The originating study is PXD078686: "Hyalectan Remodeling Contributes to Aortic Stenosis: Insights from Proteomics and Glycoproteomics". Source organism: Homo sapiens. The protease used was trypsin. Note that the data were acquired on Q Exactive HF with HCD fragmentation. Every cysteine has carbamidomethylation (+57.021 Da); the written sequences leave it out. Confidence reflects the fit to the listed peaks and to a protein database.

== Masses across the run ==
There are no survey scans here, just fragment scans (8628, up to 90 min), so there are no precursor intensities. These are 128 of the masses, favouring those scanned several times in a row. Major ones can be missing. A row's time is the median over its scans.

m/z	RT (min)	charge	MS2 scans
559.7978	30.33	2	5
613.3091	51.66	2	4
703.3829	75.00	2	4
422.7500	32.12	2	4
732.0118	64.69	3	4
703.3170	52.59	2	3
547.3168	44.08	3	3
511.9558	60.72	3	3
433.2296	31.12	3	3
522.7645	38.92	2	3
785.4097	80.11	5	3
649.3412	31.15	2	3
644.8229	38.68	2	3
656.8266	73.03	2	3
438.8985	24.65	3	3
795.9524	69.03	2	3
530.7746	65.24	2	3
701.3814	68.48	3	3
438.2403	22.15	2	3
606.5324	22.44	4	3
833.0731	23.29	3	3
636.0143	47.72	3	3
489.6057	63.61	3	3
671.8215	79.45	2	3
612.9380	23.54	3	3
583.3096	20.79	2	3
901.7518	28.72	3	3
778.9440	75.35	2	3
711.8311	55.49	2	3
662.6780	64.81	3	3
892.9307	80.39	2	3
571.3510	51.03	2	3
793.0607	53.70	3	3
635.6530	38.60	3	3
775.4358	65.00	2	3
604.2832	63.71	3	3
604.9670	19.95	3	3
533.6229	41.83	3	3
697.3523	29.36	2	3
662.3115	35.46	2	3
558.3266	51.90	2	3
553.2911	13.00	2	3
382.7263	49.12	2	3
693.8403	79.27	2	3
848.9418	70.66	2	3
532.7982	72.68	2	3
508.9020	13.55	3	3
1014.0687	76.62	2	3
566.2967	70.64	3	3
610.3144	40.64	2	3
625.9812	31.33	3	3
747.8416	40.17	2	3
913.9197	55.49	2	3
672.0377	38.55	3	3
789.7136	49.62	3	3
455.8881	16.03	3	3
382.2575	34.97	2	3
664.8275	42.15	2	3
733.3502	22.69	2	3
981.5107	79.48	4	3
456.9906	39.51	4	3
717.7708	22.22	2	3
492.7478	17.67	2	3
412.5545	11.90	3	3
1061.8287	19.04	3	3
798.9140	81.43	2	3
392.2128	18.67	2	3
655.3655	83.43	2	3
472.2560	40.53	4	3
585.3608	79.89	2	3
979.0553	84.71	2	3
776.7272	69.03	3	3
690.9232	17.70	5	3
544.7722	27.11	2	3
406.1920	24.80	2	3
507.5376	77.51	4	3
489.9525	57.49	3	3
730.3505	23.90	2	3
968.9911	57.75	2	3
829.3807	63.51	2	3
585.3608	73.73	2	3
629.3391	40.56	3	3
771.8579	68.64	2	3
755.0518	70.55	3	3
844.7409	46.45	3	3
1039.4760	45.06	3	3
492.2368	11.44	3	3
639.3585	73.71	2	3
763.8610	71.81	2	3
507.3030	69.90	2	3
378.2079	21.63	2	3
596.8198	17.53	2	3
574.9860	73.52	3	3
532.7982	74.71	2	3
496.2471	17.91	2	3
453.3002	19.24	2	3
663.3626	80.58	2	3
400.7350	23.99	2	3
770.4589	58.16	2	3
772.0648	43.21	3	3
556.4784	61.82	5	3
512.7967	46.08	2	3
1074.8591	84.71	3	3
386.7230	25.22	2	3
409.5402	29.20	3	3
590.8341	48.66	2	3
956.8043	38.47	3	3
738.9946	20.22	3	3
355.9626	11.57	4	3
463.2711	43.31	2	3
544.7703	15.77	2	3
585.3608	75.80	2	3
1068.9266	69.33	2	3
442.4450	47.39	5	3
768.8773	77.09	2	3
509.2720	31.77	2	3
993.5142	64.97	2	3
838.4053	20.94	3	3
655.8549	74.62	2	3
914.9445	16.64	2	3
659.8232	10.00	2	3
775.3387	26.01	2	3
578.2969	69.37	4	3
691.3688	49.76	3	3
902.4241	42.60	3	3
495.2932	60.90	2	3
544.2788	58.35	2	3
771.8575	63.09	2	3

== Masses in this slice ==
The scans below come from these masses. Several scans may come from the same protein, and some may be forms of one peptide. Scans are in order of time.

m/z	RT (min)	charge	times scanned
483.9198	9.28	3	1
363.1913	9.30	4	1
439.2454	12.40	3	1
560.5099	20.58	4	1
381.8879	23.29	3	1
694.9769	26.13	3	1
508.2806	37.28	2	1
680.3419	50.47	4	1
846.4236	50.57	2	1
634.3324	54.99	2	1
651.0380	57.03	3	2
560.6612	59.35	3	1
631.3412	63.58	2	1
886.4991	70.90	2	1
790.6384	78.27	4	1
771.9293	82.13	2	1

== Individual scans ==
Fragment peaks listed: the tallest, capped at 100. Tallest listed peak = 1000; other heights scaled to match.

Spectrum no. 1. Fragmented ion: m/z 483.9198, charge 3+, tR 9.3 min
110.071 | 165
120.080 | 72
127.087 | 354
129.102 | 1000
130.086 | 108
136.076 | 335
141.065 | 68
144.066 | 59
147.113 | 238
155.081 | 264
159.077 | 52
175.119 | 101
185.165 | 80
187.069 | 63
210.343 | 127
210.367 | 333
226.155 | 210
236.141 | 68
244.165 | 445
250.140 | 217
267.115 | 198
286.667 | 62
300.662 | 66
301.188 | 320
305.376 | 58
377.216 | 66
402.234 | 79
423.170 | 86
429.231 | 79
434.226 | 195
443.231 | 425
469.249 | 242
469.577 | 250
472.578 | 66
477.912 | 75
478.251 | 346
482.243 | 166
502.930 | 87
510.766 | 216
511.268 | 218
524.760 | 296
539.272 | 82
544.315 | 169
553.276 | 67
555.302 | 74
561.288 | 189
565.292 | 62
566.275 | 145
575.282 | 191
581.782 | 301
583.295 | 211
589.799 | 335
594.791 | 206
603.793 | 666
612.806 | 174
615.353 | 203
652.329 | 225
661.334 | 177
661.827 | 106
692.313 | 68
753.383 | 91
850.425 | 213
Interpretation: RRGETPTSYTGPK
Estimated probability: 0.99
From: MAM domain-containing protein 2 (MAMDC2, Q7Z304)
Fragment ions: 127.087 [internal GP-CO]; 129.102 [y(1)-H2O]; 130.086 [y(1)-NH3]; 136.076 [imm Y]; 141.065 [internal TG-H2O]; 147.113 [y(1)]; 155.081 [internal GP]; 159.077 [internal TG]; 187.069 [internal GE]; 226.155 [y(2)-H2O]; 244.165 [y(2)]; 250.140 [b(4)(2+)]; 300.662 [b(5)(2+)]; 301.188 [y(3)]; 402.234 [y(4)]; 434.226 [b(8)-H2O(2+)]; 443.231 [b(8)(2+)]; 477.912 [precursor-H2O(3+)]; 478.251 [precursor-NH3(3+)]; 482.243 [b(4)-NH3]; 524.760 [b(9)(2+)]; 565.292 [y(5)]; 566.275 [b(10)-H2O(2+)]; 575.282 [b(10)(2+)]; 583.295 [b(5)-NH3]; 594.791 [b(11)-H2O(2+)]; 603.793 [b(11)(2+)]; 652.329 [y(6)]; 753.383 [y(7)]; 850.425 [y(8)]

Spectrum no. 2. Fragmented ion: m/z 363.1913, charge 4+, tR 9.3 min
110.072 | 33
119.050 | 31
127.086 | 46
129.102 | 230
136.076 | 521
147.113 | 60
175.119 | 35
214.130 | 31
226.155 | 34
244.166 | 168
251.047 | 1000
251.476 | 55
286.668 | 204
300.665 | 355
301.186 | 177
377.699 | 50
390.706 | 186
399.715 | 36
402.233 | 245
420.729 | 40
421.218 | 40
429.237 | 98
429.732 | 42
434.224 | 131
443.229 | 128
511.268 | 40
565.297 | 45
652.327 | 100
The same neutral mass as scan 1, in a different charge state and at about the same time. The peaks in common include scan 1's b(5)(2+), b(8)(2+), y(1), y(2), y(3), y(4), y(5) and y(6).
Interpretation: RRGETPTSYTGPK
Estimated probability: 0.99
From: MAM domain-containing protein 2 (MAMDC2, Q7Z304)
Fragment ions: 129.102 [y(1)-H2O]; 136.076 [imm Y]; 147.113 [y(1)]; 214.130 [internal RG]; 226.155 [y(2)-H2O]; 244.166 [y(2)]; 300.665 [b(5)(2+)]; 301.186 [y(3)]; 390.706 [b(7)-H2O(2+)]; 399.715 [b(7)(2+)]; 402.233 [y(4)]; 434.224 [b(8)-H2O(2+)]; 443.229 [b(8)(2+)]; 565.297 [y(5)]; 652.327 [y(6)]

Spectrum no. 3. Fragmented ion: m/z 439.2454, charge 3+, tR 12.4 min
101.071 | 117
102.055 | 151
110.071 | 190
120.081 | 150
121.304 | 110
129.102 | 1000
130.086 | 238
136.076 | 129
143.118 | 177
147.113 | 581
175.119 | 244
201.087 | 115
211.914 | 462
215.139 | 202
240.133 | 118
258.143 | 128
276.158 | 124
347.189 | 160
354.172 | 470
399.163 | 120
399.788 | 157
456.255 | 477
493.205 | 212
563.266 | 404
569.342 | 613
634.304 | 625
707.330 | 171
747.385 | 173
Interpretation: KQAQILASEAEK
Estimated probability: 0.99
From: Stomatin-like protein 2, mitochondrial (STOML2, Q9UJZ1)
Fragment ions: 101.071 [imm Q]; 102.055 [imm E]; 120.081 [b(2)-H2O(2+)]; 129.102 [y(1)-H2O]; 130.086 [y(1)-NH3]; 147.113 [y(1)]; 201.087 [internal EA]; 240.133 [b(2)-NH3]; 258.143 [y(2)-H2O]; 276.158 [y(2)]; 347.189 [y(3)]; 456.255 [b(4)]; 563.266 [y(5)]; 569.342 [b(5)]; 634.304 [y(6)]; 747.385 [y(7)]

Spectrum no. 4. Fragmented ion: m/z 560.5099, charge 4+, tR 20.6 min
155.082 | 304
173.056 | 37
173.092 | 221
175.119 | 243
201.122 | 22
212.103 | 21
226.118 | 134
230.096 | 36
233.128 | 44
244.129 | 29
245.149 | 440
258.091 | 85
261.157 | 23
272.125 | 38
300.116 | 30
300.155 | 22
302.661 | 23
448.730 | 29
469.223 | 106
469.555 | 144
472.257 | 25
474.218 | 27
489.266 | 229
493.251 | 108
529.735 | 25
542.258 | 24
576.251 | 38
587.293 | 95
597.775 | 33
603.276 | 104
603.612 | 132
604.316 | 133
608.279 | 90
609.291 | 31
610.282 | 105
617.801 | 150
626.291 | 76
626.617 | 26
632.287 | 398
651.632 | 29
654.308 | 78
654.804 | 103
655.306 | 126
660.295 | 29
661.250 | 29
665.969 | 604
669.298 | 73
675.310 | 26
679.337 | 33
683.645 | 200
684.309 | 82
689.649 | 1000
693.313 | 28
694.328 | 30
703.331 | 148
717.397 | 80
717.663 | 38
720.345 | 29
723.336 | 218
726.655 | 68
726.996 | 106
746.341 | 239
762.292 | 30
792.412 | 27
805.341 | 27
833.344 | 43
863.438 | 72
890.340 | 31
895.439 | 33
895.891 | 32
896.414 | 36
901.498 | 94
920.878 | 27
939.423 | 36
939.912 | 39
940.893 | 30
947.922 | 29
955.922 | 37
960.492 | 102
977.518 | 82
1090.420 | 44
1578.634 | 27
Interpretation: ATATSCRPCPCPYIDASRR
Estimated probability: 0.99
From: Basement membrane-specific heparan sulfate proteoglycan core protein (HSPG2, P98160)
Fragment ions: 155.082 [b(2)-H2O]; 173.092 [b(2)]; 175.119 [y(1)]; 226.118 [b(3)-H2O]; 230.096 [internal PC-CO]; 244.129 [b(3)]; 245.149 [y(4)(2+)]; 258.091 [internal PC]; 300.155 [internal IDA]; 302.661 [y(5)(2+)]; 472.257 [y(4)-NH3]; 489.266 [y(8)(2+)]; 587.293 [y(5)-NH3]; 603.276 [y(14)(3+)]; 603.612 [y(14)(3+)+i]; 604.316 [y(5)]; 609.291 [y(10)-NH3(2+)]; 617.801 [y(10)(2+)]; 632.287 [y(15)(3+)]; 665.969 [y(16)(3+)]; 689.649 [y(17)(3+)]; 717.397 [y(6)]; 723.336 [y(18)(3+)]; 746.341 [y(12)(2+)]; 863.438 [y(7)-NH3]; 895.891 [y(14)-NH3(2+)]; 939.423 [y(15)-NH3(2+)]; 947.922 [y(15)(2+)]; 960.492 [y(8)-NH3]; 977.518 [y(8)]

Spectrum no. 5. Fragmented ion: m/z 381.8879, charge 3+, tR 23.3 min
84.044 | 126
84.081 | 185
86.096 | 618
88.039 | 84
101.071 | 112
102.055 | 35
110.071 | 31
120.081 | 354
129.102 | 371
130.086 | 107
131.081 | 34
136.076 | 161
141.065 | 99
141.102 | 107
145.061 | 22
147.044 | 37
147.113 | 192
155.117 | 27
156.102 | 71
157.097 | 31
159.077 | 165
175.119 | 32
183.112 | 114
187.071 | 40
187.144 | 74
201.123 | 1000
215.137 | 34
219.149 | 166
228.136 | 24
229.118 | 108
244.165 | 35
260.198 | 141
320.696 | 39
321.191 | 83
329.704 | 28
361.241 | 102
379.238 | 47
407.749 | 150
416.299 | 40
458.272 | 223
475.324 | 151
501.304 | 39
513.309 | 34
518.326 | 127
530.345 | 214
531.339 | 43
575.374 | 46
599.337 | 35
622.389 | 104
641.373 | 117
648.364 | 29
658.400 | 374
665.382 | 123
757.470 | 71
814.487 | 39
Interpretation: DLTGVQNLRK
Estimated probability: 0.99
From: Spectrin alpha chain, non-erythrocytic 1 (SPTAN1, Q13813)
Fragment ions: 84.044 [imm Q-NH3]; 84.081 [imm K-NH3]; 86.096 [imm L/I]; 88.039 [a(1)]; 101.071 [imm Q]; 129.102 [y(1)-H2O]; 130.086 [y(1)-NH3]; 131.081 [internal TG-CO]; 141.065 [internal TG-H2O]; 147.113 [y(1)]; 157.097 [internal GV]; 159.077 [internal TG]; 201.123 [a(2)]; 228.136 [internal VQ]; 229.118 [b(2)]; 321.191 [y(5)-NH3(2+)]; 329.704 [y(5)(2+)]; 379.238 [y(6)(2+)]; 407.749 [y(7)(2+)]; 416.299 [y(3)]; 458.272 [y(8)(2+)]; 513.309 [y(4)-NH3]; 530.345 [y(4)]; 641.373 [y(5)-NH3]; 658.400 [y(5)]; 757.470 [y(6)]; 814.487 [y(7)]

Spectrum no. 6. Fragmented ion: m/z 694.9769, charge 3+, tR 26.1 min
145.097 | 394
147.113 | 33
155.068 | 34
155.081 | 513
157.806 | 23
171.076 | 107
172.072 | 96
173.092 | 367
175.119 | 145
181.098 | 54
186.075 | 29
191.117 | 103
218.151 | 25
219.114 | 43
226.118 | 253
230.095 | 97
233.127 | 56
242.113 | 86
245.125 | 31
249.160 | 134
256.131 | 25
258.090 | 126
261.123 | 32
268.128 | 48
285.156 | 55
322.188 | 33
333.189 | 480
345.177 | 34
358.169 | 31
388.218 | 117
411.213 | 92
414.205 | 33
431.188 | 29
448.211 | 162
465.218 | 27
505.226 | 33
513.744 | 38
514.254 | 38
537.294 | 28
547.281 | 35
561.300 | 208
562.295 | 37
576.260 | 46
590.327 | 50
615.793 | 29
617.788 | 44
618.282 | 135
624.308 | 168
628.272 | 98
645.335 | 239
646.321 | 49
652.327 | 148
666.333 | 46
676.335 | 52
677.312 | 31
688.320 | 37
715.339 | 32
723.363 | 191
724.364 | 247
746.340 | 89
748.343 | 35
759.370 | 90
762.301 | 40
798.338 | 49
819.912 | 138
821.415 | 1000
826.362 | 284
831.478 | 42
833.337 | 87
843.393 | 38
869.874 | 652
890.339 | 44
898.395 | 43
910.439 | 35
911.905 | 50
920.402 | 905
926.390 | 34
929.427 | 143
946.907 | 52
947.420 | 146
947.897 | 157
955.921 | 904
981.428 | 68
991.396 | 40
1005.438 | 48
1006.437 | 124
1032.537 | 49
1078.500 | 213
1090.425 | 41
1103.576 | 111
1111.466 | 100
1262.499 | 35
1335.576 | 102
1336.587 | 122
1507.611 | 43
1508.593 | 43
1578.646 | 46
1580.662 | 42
Against scan 4, this peptide measures about 156.10 Da lighter. Shared peaks include scan 4's b(2) and y(1). Shifted by that mass, divided by the ion's charge: that scan's y(5) to 448.211 (y(4) here), y(6) to 561.300 (y(5) here), y(8) to 821.415 (y(7) here), y(8)(2+) to 411.213 (y(7)(2+) here), y(15)(2+) to 869.874 (y(14)(2+) here).
Interpretation: ATATSCRPCPCPYIDASR
Estimated probability: 0.99
From: Basement membrane-specific heparan sulfate proteoglycan core protein (HSPG2, P98160)
Fragment ions: 145.097 [a(2)]; 155.081 [b(2)-H2O]; 173.092 [b(2)]; 175.119 [y(1)]; 226.118 [b(3)-H2O]; 230.095 [internal PC-CO]; 233.127 [internal PY-CO]; 245.125 [y(2)-NH3]; 258.090 [internal PC]; 261.123 [internal PY]; 333.189 [y(3)]; 345.177 [b(4)]; 411.213 [y(7)(2+)]; 431.188 [y(4)-NH3]; 448.211 [y(4)]; 561.300 [y(5)]; 724.364 [y(6)]; 746.340 [y(12)(2+)]; 748.343 [b(7)]; 821.415 [y(7)]; 826.362 [y(13)(2+)]; 869.874 [y(14)(2+)]; 920.402 [y(15)(2+)]; 946.907 [y(16)-H2O(2+)]; 955.921 [y(16)(2+)]; 1006.437 [y(17)(2+)]; 1078.500 [y(9)]; 1262.499 [b(11)]; 1335.576 [y(11)]; 1336.587 [y(11)+i]

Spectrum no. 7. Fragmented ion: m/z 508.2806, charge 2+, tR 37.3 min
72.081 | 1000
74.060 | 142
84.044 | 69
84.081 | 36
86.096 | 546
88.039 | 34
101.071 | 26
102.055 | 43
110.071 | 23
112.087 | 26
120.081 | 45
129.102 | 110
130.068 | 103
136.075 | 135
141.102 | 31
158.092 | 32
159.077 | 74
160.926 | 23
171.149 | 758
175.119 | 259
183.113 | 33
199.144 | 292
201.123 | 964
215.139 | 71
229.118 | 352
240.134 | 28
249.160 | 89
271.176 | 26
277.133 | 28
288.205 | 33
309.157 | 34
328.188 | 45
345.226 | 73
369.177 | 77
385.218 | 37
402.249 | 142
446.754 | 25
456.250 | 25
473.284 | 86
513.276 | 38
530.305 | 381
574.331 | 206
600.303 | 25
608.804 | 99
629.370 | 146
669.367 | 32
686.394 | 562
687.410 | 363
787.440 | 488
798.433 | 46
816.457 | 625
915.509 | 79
Compared with scan 5, the neutral mass is about 128.10 Da lighter. Recurring here: that scan's b(2). Moved by the same mass: scan 5's y(3) to 288.205 (y(2) here), y(4) to 402.249 (y(3) here), y(5) to 530.305 (y(4) here), y(6) to 629.370 (y(5) here), y(7) to 686.394 (y(6) here).
Interpretation: DLTGVQNLR
Estimated probability: 0.99
From: Spectrin alpha chain, non-erythrocytic 1 (SPTAN1, Q13813)
Fragment ions: 72.081 [imm V]; 74.060 [imm T]; 84.044 [imm Q-NH3]; 86.096 [imm L/I]; 88.039 [a(1)]; 101.071 [imm Q]; 112.087 [imm R-NH3]; 158.092 [y(1)-NH3]; 159.077 [internal TG]; 175.119 [y(1)]; 201.123 [a(2)]; 215.139 [internal LT]; 229.118 [b(2)]; 271.176 [y(2)-NH3]; 288.205 [y(2)]; 369.177 [b(4)-H2O]; 385.218 [y(3)-NH3]; 402.249 [y(3)]; 513.276 [y(4)-NH3]; 530.305 [y(4)]; 629.370 [y(5)]; 669.367 [y(6)-NH3]; 686.394 [y(6)]; 787.440 [y(7)]

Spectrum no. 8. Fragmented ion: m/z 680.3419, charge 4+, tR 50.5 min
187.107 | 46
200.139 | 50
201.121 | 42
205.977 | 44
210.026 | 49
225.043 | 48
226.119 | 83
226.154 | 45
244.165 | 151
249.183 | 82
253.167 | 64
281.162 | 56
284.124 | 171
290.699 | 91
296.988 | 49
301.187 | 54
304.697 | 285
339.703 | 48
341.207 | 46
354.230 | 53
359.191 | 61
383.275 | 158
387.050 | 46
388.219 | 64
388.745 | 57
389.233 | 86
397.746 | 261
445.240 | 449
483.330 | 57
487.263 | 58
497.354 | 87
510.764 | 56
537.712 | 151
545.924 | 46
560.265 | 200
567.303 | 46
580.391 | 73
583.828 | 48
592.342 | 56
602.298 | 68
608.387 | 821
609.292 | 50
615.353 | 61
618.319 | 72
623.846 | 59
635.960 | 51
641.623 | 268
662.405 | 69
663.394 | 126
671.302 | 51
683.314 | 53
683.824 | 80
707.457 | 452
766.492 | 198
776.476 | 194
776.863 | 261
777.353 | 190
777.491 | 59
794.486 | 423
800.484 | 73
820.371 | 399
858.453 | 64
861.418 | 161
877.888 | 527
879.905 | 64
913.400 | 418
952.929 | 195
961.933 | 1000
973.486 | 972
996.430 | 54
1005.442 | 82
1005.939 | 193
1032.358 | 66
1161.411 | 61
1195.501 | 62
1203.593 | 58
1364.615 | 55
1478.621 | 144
Interpretation: LRLPQVSPADSGEYVCRVEN(deam)GSGPK as its M+2 isotope
Estimated probability: 0.90
From: Basement membrane-specific heparan sulfate proteoglycan core protein (HSPG2, P98160)
Fragment ions: 187.107 [internal VS]; 226.119 [internal PQ]; 226.154 [y(2)-H2O]; 244.165 [y(2)]; 253.167 [b(2)-NH3]; 284.124 [internal PAD]; 301.187 [y(3)]; 304.697 [b(5)(2+)]; 354.230 [b(6)(2+)]; 383.275 [b(3)]; 388.219 [y(4)]; 388.745 [b(7)-H2O(2+)]; 389.233 [b(7)-NH3(2+)]; 397.746 [b(7)(2+)]; 445.240 [y(5)]; 560.265 [y(6)]; 580.391 [a(5)]; 602.298 [y(11)(2+)]; 608.387 [b(5)]; 641.623 [y(18)(3+)]; 671.302 [y(7)-H2O]; 683.824 [y(12)(2+)]; 707.457 [b(6)]; 766.492 [a(7)]; 776.476 [b(7)-H2O]; 776.863 [y(14)(2+)]; 794.486 [b(7)]; 820.371 [y(15)(2+)]; 877.888 [y(16)(2+)]; 913.400 [y(17)(2+)]; 952.929 [y(18)-H2O(2+)]; 961.933 [y(18)(2+)]; 996.430 [y(19)-H2O(2+)]; 1005.442 [y(19)(2+)]; 1005.939 [y(19)(2+)+i]; 1203.593 [y(11)]

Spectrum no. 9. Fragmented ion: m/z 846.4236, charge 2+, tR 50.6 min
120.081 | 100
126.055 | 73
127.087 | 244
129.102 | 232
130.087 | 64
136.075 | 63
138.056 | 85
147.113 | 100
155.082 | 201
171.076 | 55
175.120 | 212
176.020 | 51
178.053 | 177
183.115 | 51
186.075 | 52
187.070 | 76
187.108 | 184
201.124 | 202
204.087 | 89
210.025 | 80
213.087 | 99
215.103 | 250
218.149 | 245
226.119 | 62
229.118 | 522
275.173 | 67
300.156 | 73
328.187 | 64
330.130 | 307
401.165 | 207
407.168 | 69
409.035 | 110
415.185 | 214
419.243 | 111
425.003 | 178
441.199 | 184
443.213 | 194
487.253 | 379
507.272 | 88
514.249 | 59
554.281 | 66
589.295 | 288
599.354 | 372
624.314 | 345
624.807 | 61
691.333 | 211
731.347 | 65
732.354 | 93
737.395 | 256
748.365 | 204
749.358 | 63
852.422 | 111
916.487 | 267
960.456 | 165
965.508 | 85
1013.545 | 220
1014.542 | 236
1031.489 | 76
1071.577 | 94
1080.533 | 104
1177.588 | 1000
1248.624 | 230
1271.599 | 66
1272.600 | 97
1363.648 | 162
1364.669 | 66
Interpretation: IDVDAPDIDIHGPDAK as its M+1 isotope
Estimated probability: 0.90
From: Neuroblast differentiation-associated protein AHNAK (AHNAK, Q09666)
Fragment ions: 127.087 [internal GP-CO]; 129.102 [y(1)-H2O]; 130.087 [y(1)-NH3]; 147.113 [y(1)]; 155.082 [internal GP]; 187.070 [internal DA]; 187.108 [internal DV-CO]; 201.124 [a(2)]; 213.087 [internal PD]; 215.103 [internal DV]; 218.149 [y(2)]; 229.118 [b(2)]; 328.187 [b(3)]; 330.130 [internal DVD]; 401.165 [internal DVDA]; 407.168 [internal HGPD]; 441.199 [internal PDID]; 443.213 [b(4)]; 487.253 [y(5)]; 514.249 [b(5)]; 554.281 [internal PDIDI]; 589.295 [y(11)(2+)]; 624.314 [y(6)]; 737.395 [y(7)]; 852.422 [y(8)]; 965.508 [y(9)]; 1080.533 [y(10)]; 1177.588 [y(11)]; 1248.624 [y(12)]; 1363.648 [y(13)]

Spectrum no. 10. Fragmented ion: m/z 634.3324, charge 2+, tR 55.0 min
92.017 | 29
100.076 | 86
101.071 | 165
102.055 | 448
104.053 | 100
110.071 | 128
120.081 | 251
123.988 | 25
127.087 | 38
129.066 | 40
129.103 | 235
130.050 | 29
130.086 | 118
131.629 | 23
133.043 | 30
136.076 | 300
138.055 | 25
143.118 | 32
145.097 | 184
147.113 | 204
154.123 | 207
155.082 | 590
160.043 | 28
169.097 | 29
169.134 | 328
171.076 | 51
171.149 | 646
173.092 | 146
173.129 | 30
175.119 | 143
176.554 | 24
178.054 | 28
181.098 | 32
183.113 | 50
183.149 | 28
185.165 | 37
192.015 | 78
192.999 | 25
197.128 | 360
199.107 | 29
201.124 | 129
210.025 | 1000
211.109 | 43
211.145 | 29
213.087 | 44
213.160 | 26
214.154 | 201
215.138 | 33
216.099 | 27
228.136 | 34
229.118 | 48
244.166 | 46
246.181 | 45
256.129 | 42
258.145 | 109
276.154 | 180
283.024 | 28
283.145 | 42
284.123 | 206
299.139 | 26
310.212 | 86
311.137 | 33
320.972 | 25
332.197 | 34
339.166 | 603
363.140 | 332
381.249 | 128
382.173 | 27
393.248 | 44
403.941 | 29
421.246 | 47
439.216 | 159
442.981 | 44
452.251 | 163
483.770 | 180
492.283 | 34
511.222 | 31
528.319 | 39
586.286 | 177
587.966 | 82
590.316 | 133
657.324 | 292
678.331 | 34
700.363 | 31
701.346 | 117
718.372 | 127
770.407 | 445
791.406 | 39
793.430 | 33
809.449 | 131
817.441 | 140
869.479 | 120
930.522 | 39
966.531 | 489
Interpretation: ATEPVIAFYEK
Estimated probability: 0.99
From: Adenylate kinase isoenzyme 1 (AK1, P00568)
Fragment ions: 102.055 [imm E]; 120.081 [imm F]; 129.103 [y(1)-H2O]; 130.086 [y(1)-NH3]; 136.076 [imm Y]; 145.097 [a(2)]; 147.113 [y(1)]; 155.082 [b(2)-H2O]; 173.092 [b(2)]; 258.145 [y(2)-H2O]; 276.154 [y(2)]; 284.123 [b(3)-H2O]; 310.212 [internal PVI]; 332.197 [internal IAF]; 381.249 [internal PVIA]; 382.173 [internal AFY]; 439.216 [y(3)]; 483.770 [y(8)(2+)]; 511.222 [internal AFYE]; 528.319 [internal PVIAF]; 586.286 [y(4)]; 657.324 [y(5)]; 770.407 [y(6)]; 869.479 [y(7)]; 966.531 [y(8)]

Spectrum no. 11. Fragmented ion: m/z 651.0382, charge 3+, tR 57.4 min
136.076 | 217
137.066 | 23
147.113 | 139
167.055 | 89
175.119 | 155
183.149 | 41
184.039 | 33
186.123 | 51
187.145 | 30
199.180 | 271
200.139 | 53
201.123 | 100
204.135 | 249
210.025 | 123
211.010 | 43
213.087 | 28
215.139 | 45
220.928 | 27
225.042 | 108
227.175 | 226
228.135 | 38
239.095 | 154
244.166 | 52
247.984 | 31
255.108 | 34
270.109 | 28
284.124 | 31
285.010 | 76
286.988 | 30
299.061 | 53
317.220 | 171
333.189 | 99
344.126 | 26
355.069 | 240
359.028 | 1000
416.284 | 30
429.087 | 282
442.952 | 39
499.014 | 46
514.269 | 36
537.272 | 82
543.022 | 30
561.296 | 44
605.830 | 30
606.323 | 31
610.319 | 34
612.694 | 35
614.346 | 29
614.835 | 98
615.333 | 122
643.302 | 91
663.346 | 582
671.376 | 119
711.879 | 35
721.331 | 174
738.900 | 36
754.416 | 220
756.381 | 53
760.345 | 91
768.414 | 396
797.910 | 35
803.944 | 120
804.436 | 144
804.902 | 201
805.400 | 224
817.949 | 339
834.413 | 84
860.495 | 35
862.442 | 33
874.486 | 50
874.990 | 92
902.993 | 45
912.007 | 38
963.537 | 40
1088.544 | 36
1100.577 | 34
Interpretation: DRIEEIRLEGNPIVLGK
Estimated probability: 0.99
From: Mimecan (OGN, P20774)
Fragment ions: 147.113 [y(1)]; 186.123 [y(2)-H2O]; 204.135 [y(2)]; 255.108 [b(2)-NH3]; 317.220 [y(3)]; 416.284 [y(4)]; 514.269 [b(4)]; 606.323 [b(10)(2+)]; 612.694 [y(16)(3+)]; 643.302 [b(5)]; 663.346 [b(11)(2+)]; 711.879 [b(12)(2+)]; 756.381 [b(6)]; 768.414 [b(13)(2+)]; 817.949 [b(14)(2+)]; 874.486 [b(15)(2+)]; 874.990 [b(15)(2+)+i]; 902.993 [b(16)(2+)]

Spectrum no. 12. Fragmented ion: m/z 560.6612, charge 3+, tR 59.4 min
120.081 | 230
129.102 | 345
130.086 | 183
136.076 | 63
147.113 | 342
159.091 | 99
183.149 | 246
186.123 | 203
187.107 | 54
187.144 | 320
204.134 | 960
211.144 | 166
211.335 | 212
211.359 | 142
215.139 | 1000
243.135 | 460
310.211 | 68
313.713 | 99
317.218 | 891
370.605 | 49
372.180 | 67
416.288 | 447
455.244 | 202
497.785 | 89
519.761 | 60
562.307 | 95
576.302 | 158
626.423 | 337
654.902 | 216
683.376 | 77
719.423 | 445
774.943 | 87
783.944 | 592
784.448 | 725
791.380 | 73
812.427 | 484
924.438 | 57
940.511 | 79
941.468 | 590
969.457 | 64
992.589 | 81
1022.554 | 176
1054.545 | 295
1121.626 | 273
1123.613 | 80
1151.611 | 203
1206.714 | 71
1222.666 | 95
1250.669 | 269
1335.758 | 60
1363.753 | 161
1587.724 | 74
Relative to scan 11, this peptide measures about 271.13 Da lighter. The peaks in common include that scan's y(1), y(2), y(3) and y(4). Shifted by that mass, divided by the ion's charge: scan 11's b(4) to 243.135 (b(2) here), b(5) to 372.180 (b(3) here), b(12)(2+) to 576.302 (b(10)(2+) here).
Interpretation: IEEIRLEGNPIVLGK
Estimated probability: 0.99
From: Mimecan (OGN, P20774)
Fragment ions: 129.102 [y(1)-H2O]; 130.086 [y(1)-NH3]; 147.113 [y(1)]; 183.149 [internal PI-CO]; 186.123 [y(2)-H2O]; 187.107 [y(2)-NH3]; 204.134 [y(2)]; 211.144 [internal PI]; 215.139 [a(2)]; 243.135 [b(2)]; 310.211 [internal PIV]; 313.713 [y(6)(2+)]; 317.218 [y(3)]; 372.180 [b(3)]; 416.288 [y(4)]; 576.302 [b(10)(2+)]; 626.423 [y(6)]; 654.902 [y(12)(2+)]; 719.423 [y(13)(2+)]; 774.943 [y(14)-H2O(2+)]; 783.944 [y(14)(2+)]; 784.448 [y(14)(2+)+i]; 940.511 [b(8)]; 1054.545 [b(9)]; 1123.613 [a(10)]; 1151.611 [b(10)]; 1335.758 [a(12)]; 1363.753 [b(12)]

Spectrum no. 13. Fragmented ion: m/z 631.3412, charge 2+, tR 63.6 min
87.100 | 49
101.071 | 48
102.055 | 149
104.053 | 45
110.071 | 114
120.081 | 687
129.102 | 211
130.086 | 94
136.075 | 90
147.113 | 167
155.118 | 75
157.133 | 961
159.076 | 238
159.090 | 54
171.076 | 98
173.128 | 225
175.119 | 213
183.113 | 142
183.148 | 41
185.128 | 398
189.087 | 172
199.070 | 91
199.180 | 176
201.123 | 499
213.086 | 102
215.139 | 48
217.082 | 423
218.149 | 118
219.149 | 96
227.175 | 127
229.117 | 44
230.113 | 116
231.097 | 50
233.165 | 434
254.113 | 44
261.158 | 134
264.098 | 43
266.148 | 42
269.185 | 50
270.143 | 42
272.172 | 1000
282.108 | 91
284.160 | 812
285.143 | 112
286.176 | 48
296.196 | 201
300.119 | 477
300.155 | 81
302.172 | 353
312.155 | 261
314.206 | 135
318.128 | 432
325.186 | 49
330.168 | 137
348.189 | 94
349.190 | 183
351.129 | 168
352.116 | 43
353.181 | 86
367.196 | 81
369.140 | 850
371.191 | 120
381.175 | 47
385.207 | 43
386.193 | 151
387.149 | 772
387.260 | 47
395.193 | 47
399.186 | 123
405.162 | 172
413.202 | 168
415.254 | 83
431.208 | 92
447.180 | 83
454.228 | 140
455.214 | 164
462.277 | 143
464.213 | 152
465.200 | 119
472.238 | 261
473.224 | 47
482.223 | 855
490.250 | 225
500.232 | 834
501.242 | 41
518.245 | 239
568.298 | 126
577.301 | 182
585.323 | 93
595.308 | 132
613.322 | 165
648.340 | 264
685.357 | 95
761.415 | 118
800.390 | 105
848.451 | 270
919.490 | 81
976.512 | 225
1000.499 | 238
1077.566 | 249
Interpretation: AITGASLADIMAK
Estimated probability: 0.90
From: Large ribosomal subunit protein eL24 (RPL24, P83731)
Fragment ions: 104.053 [imm M]; 129.102 [y(1)-H2O]; 130.086 [y(1)-NH3]; 147.113 [y(1)]; 157.133 [a(2)]; 185.128 [b(2)]; 201.123 [y(2)-NH3]; 218.149 [y(2)]; 230.113 [internal TGA]; 286.176 [b(3)]; 300.155 [internal LAD]; 325.186 [b(4)-H2O]; 349.190 [y(3)]; 462.277 [y(4)]; 577.301 [y(5)]; 648.340 [y(6)]; 761.415 [y(7)]; 848.451 [y(8)]; 919.490 [y(9)]; 976.512 [y(10)]; 1077.566 [y(11)]

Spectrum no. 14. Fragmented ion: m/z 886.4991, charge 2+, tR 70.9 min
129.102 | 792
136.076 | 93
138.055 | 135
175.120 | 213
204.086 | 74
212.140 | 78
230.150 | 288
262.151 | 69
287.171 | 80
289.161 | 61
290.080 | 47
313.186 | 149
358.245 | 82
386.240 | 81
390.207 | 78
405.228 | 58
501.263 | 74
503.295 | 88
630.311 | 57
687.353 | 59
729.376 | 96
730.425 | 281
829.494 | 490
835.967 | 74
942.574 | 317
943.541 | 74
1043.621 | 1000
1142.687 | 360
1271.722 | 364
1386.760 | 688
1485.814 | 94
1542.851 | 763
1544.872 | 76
Interpretation: TKGVDEVTIVNILTNR
Estimated probability: 0.99
From: Annexin A2 (ANXA2, P07355)
Fragment ions: 175.120 [y(1)]; 212.140 [b(2)-H2O]; 230.150 [b(2)]; 287.171 [b(3)]; 289.161 [y(2)]; 358.245 [a(4)]; 386.240 [b(4)]; 390.207 [y(3)]; 501.263 [b(5)]; 503.295 [y(4)]; 630.311 [b(6)]; 729.376 [b(7)]; 730.425 [y(6)]; 829.494 [y(7)]; 835.967 [y(15)(2+)]; 942.574 [y(8)]; 1043.621 [y(9)]; 1142.687 [y(10)]; 1271.722 [y(11)]; 1386.760 [y(12)]; 1485.814 [y(13)]; 1542.851 [y(14)]

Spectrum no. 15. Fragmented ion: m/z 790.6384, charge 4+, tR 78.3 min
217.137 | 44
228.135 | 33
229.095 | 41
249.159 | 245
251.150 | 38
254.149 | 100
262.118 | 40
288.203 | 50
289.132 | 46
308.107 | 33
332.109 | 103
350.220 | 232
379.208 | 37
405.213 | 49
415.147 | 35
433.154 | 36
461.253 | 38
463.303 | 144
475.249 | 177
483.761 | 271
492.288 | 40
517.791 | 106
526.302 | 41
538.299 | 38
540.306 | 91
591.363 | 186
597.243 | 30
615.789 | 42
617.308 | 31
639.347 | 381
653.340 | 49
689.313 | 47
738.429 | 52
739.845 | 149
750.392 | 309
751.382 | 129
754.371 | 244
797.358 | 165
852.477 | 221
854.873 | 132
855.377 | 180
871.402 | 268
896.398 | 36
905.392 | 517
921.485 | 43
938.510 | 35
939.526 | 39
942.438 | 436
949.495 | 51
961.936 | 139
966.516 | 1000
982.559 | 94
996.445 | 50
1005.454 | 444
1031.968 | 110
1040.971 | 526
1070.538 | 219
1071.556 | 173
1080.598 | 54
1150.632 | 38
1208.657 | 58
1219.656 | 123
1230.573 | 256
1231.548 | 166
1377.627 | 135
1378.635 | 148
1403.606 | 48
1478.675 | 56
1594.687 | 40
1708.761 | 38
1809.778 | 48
Interpretation: VIHLQFNNIASITDDTFCKAN(deam)DTSYIR as its M+2 isotope
Estimated probability: 0.75
Other candidates: VIHLQFNNIASITDDTFCKANDTSYIR as its M+3 isotope (0.15)
From: Mimecan (OGN, P20774)
Fragment ions, assuming the first: 288.203 [y(2)]; 332.109 [internal TDD]; 350.220 [b(3)]; 379.208 [internal HLQ]; 433.154 [internal TDDT]; 463.303 [b(4)]; 475.249 [b(8)-NH3(2+)]; 483.761 [b(8)(2+)]; 538.299 [y(4)]; 540.306 [b(9)(2+)]; 591.363 [b(5)]; 639.347 [y(5)]; 738.429 [b(6)]; 754.371 [y(6)]; 852.477 [b(7)]; 949.495 [b(8)-NH3]; 966.516 [b(8)]; 1150.632 [b(10)]; 1219.656 [b(11)-H2O]

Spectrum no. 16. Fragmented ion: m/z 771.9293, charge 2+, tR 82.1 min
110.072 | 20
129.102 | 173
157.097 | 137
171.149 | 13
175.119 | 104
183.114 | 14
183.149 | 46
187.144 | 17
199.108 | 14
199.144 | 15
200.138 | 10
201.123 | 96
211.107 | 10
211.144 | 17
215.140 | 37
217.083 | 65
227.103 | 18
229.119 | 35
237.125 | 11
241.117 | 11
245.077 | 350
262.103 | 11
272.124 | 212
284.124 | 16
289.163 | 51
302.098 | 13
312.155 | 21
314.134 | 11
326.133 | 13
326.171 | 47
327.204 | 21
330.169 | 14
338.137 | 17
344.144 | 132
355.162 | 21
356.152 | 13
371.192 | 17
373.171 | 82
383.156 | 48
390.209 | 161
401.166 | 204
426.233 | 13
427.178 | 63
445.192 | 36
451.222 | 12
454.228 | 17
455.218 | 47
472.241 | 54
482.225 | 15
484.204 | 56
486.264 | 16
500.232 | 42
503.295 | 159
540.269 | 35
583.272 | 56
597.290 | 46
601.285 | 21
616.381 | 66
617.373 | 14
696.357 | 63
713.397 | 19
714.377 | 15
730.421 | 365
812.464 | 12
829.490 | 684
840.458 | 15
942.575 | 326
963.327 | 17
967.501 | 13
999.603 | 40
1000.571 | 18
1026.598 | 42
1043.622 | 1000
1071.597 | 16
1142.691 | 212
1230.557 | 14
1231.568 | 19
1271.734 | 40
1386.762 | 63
Against scan 14, this peptide measures about 229.14 Da lighter. Shared peaks include that scan's y(4), y(6), y(7), y(8), y(9), y(10), y(11) and y(12). Shifted by that mass: scan 14's b(4) to 157.097 (b(2) here), b(5) to 272.124 (b(3) here), b(6) to 401.166 (b(4) here), b(7) to 500.232 (b(5) here).
Interpretation: GVDEVTIVNILTNR
Estimated probability: 0.99
From: Annexin A2 (ANXA2, P07355)
Fragment ions: 129.102 [a(2)]; 157.097 [b(2)]; 175.119 [y(1)]; 183.114 [internal VT-H2O]; 187.144 [internal TI-CO]; 201.123 [internal VT]; 211.107 [internal EV-H2O]; 215.140 [internal TI]; 217.083 [internal DE-CO]; 229.119 [internal EV]; 245.077 [internal DE]; 272.124 [b(3)]; 289.163 [y(2)]; 312.155 [internal EVT-H2O]; 326.133 [internal VDE-H2O]; 327.204 [internal IVN]; 330.169 [internal EVT]; 344.144 [internal VDE]; 373.171 [a(4)]; 383.156 [b(4)-H2O]; 390.209 [y(3)]; 401.166 [b(4)]; 445.192 [internal DEVT]; 472.241 [a(5)]; 482.225 [b(5)-H2O]; 486.264 [y(4)-NH3]; 500.232 [b(5)]; 503.295 [y(4)]; 583.272 [b(6)-H2O]; 601.285 [b(6)]; 616.381 [y(5)]; 696.357 [b(7)-H2O]; 713.397 [y(6)-NH3]; 730.421 [y(6)]; 812.464 [y(7)-NH3]; 829.490 [y(7)]; 942.575 [y(8)]; 1026.598 [y(9)-NH3]; 1043.622 [y(9)]; 1142.691 [y(10)]; 1271.734 [y(11)]; 1386.762 [y(12)]

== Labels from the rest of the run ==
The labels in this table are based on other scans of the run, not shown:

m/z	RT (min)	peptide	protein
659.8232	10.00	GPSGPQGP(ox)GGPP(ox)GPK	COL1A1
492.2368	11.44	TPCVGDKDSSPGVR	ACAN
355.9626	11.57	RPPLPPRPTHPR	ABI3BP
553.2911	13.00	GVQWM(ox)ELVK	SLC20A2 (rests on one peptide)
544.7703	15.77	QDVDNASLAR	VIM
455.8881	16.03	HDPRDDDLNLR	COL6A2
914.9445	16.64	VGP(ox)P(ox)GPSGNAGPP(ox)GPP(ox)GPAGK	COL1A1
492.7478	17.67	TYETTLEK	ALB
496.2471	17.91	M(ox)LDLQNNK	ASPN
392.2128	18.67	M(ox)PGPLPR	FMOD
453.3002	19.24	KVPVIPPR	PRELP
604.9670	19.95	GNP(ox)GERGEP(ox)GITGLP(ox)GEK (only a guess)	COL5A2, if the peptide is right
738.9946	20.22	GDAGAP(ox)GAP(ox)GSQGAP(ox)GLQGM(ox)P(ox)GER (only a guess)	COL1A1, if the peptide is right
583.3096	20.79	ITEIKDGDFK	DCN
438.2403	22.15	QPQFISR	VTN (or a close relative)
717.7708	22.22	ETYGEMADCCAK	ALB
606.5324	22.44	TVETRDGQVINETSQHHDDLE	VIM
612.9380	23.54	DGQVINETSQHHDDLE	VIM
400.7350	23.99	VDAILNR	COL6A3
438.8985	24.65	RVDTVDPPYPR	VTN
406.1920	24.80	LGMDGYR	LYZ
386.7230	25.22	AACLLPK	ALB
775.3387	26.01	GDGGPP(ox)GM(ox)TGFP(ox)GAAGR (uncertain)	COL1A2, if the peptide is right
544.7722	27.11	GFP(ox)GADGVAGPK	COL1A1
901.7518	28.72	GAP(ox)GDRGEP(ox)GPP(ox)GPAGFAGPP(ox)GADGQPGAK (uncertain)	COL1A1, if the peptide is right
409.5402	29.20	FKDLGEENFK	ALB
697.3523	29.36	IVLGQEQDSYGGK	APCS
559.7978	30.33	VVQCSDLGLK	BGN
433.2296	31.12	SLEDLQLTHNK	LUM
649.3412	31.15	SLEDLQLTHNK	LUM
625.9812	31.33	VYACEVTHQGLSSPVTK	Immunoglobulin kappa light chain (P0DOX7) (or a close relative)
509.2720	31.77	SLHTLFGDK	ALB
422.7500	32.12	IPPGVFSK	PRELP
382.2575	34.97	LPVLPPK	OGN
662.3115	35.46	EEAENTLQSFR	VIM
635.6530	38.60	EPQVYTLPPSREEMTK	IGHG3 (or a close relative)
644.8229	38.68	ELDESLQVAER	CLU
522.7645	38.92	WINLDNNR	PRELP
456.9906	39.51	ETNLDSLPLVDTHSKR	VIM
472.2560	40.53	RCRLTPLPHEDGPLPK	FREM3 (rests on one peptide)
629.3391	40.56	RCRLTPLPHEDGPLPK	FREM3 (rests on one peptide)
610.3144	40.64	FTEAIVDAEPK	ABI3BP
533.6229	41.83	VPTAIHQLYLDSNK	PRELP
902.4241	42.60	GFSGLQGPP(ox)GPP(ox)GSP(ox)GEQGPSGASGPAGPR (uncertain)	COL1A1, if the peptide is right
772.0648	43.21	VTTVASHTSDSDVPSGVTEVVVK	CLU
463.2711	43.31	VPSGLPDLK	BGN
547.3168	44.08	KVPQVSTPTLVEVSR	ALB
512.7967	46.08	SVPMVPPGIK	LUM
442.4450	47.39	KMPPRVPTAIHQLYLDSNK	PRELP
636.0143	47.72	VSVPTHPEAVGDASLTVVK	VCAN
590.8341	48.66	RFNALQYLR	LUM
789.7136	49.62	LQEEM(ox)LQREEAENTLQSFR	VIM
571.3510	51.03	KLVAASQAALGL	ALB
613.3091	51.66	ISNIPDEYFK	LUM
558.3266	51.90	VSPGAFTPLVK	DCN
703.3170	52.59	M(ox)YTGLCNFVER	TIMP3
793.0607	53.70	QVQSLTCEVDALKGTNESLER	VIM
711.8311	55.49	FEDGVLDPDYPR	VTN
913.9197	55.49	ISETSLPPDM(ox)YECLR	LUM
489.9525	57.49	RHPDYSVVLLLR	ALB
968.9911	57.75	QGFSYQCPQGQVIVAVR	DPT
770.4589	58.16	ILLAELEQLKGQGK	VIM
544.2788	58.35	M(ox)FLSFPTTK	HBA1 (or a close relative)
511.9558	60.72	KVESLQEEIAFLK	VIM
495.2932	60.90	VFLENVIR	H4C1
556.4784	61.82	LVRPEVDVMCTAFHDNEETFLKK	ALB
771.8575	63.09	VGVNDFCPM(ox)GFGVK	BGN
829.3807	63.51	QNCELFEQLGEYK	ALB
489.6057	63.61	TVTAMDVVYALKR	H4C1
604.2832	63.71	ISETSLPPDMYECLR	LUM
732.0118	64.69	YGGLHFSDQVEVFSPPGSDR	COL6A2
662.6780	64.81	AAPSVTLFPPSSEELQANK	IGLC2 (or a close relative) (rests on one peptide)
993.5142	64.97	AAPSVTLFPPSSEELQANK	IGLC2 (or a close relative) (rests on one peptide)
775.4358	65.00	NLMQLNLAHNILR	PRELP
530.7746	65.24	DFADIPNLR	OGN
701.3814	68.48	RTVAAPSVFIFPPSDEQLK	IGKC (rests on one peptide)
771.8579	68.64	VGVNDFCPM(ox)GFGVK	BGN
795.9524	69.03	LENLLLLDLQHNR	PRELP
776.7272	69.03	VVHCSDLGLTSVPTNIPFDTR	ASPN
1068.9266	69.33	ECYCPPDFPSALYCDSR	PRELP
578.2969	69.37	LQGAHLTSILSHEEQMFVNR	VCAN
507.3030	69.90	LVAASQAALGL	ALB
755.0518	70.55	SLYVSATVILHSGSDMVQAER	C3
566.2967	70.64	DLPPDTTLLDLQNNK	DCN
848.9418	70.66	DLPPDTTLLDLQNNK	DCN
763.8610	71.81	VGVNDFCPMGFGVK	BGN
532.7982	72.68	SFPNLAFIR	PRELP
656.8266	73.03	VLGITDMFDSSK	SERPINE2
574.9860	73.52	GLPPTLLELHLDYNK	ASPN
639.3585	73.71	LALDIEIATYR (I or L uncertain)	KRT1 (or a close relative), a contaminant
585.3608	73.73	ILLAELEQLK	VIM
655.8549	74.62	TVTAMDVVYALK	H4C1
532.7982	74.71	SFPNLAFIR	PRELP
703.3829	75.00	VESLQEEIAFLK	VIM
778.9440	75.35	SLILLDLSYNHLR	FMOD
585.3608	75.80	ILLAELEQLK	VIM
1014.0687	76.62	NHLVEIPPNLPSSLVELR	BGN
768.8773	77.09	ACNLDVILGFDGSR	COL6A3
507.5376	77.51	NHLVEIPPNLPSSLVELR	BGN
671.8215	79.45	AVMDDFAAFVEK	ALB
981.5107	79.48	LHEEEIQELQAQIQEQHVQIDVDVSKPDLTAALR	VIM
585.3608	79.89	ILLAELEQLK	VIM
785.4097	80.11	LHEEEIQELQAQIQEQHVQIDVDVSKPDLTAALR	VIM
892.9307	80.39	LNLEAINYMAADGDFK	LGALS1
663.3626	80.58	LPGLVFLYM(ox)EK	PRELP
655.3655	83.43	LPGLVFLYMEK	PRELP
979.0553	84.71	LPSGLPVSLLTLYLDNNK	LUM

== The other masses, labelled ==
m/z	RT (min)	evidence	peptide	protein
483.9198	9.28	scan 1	RRGETPTSYTGPK	MAMDC2
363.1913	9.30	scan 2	RRGETPTSYTGPK	MAMDC2
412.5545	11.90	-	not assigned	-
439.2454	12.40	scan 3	KQAQILASEAEK	STOML2
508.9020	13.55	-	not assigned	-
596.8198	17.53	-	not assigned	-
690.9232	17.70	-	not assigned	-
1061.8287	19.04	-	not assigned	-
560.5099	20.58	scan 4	ATATSCRPCPCPYIDASRR	HSPG2
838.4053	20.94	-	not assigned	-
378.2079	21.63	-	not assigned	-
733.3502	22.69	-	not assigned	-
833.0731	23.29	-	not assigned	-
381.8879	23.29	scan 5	DLTGVQNLRK	SPTAN1
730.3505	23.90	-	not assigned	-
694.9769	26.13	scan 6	ATATSCRPCPCPYIDASR	HSPG2
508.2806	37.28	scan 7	DLTGVQNLR	SPTAN1
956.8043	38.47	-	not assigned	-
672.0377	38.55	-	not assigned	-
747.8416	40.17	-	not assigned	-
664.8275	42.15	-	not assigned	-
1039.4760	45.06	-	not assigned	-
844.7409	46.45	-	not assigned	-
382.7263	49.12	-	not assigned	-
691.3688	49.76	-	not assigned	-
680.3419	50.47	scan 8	LRLPQVSPADSGEYVCRVEN(deam)GSGPK as its M+2 isotope	HSPG2
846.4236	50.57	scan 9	IDVDAPDIDIHGPDAK as its M+1 isotope	AHNAK
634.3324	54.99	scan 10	ATEPVIAFYEK	AK1
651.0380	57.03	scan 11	DRIEEIRLEGNPIVLGK	OGN
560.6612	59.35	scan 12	IEEIRLEGNPIVLGK	OGN
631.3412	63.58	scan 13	AITGASLADIMAK	RPL24
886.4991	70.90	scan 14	TKGVDEVTIVNILTNR	ANXA2
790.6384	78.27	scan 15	VIHLQFNNIASITDDTFCKAN(deam)DTSYIR as its M+2 isotope (uncertain)	OGN
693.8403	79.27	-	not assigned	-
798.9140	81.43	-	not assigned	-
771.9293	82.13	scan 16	GVDEVTIVNILTNR	ANXA2
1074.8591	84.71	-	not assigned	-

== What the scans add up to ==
- Scans 4, 6 and 8: 3 peptides of Basement membrane-specific heparan sulfate proteoglycan core protein (HSPG2, P98160). These scans cover residues 806-824 and 2102-2126 of its 4391 residues.
- Scans 5 and 7: 2 peptides of Spectrin alpha chain, non-erythrocytic 1 (SPTAN1, Q13813). These scans cover residues 1795-1804 of its 2472 residues.
- Scans 11, 12 and 15: 3 peptides of Mimecan (OGN, P20774). These scans cover residues 238-281 of its 298 residues.
- Scans 14 and 16: 2 peptides of Annexin A2 (ANXA2, P07355). These scans cover residues 48-63 of its 339 residues.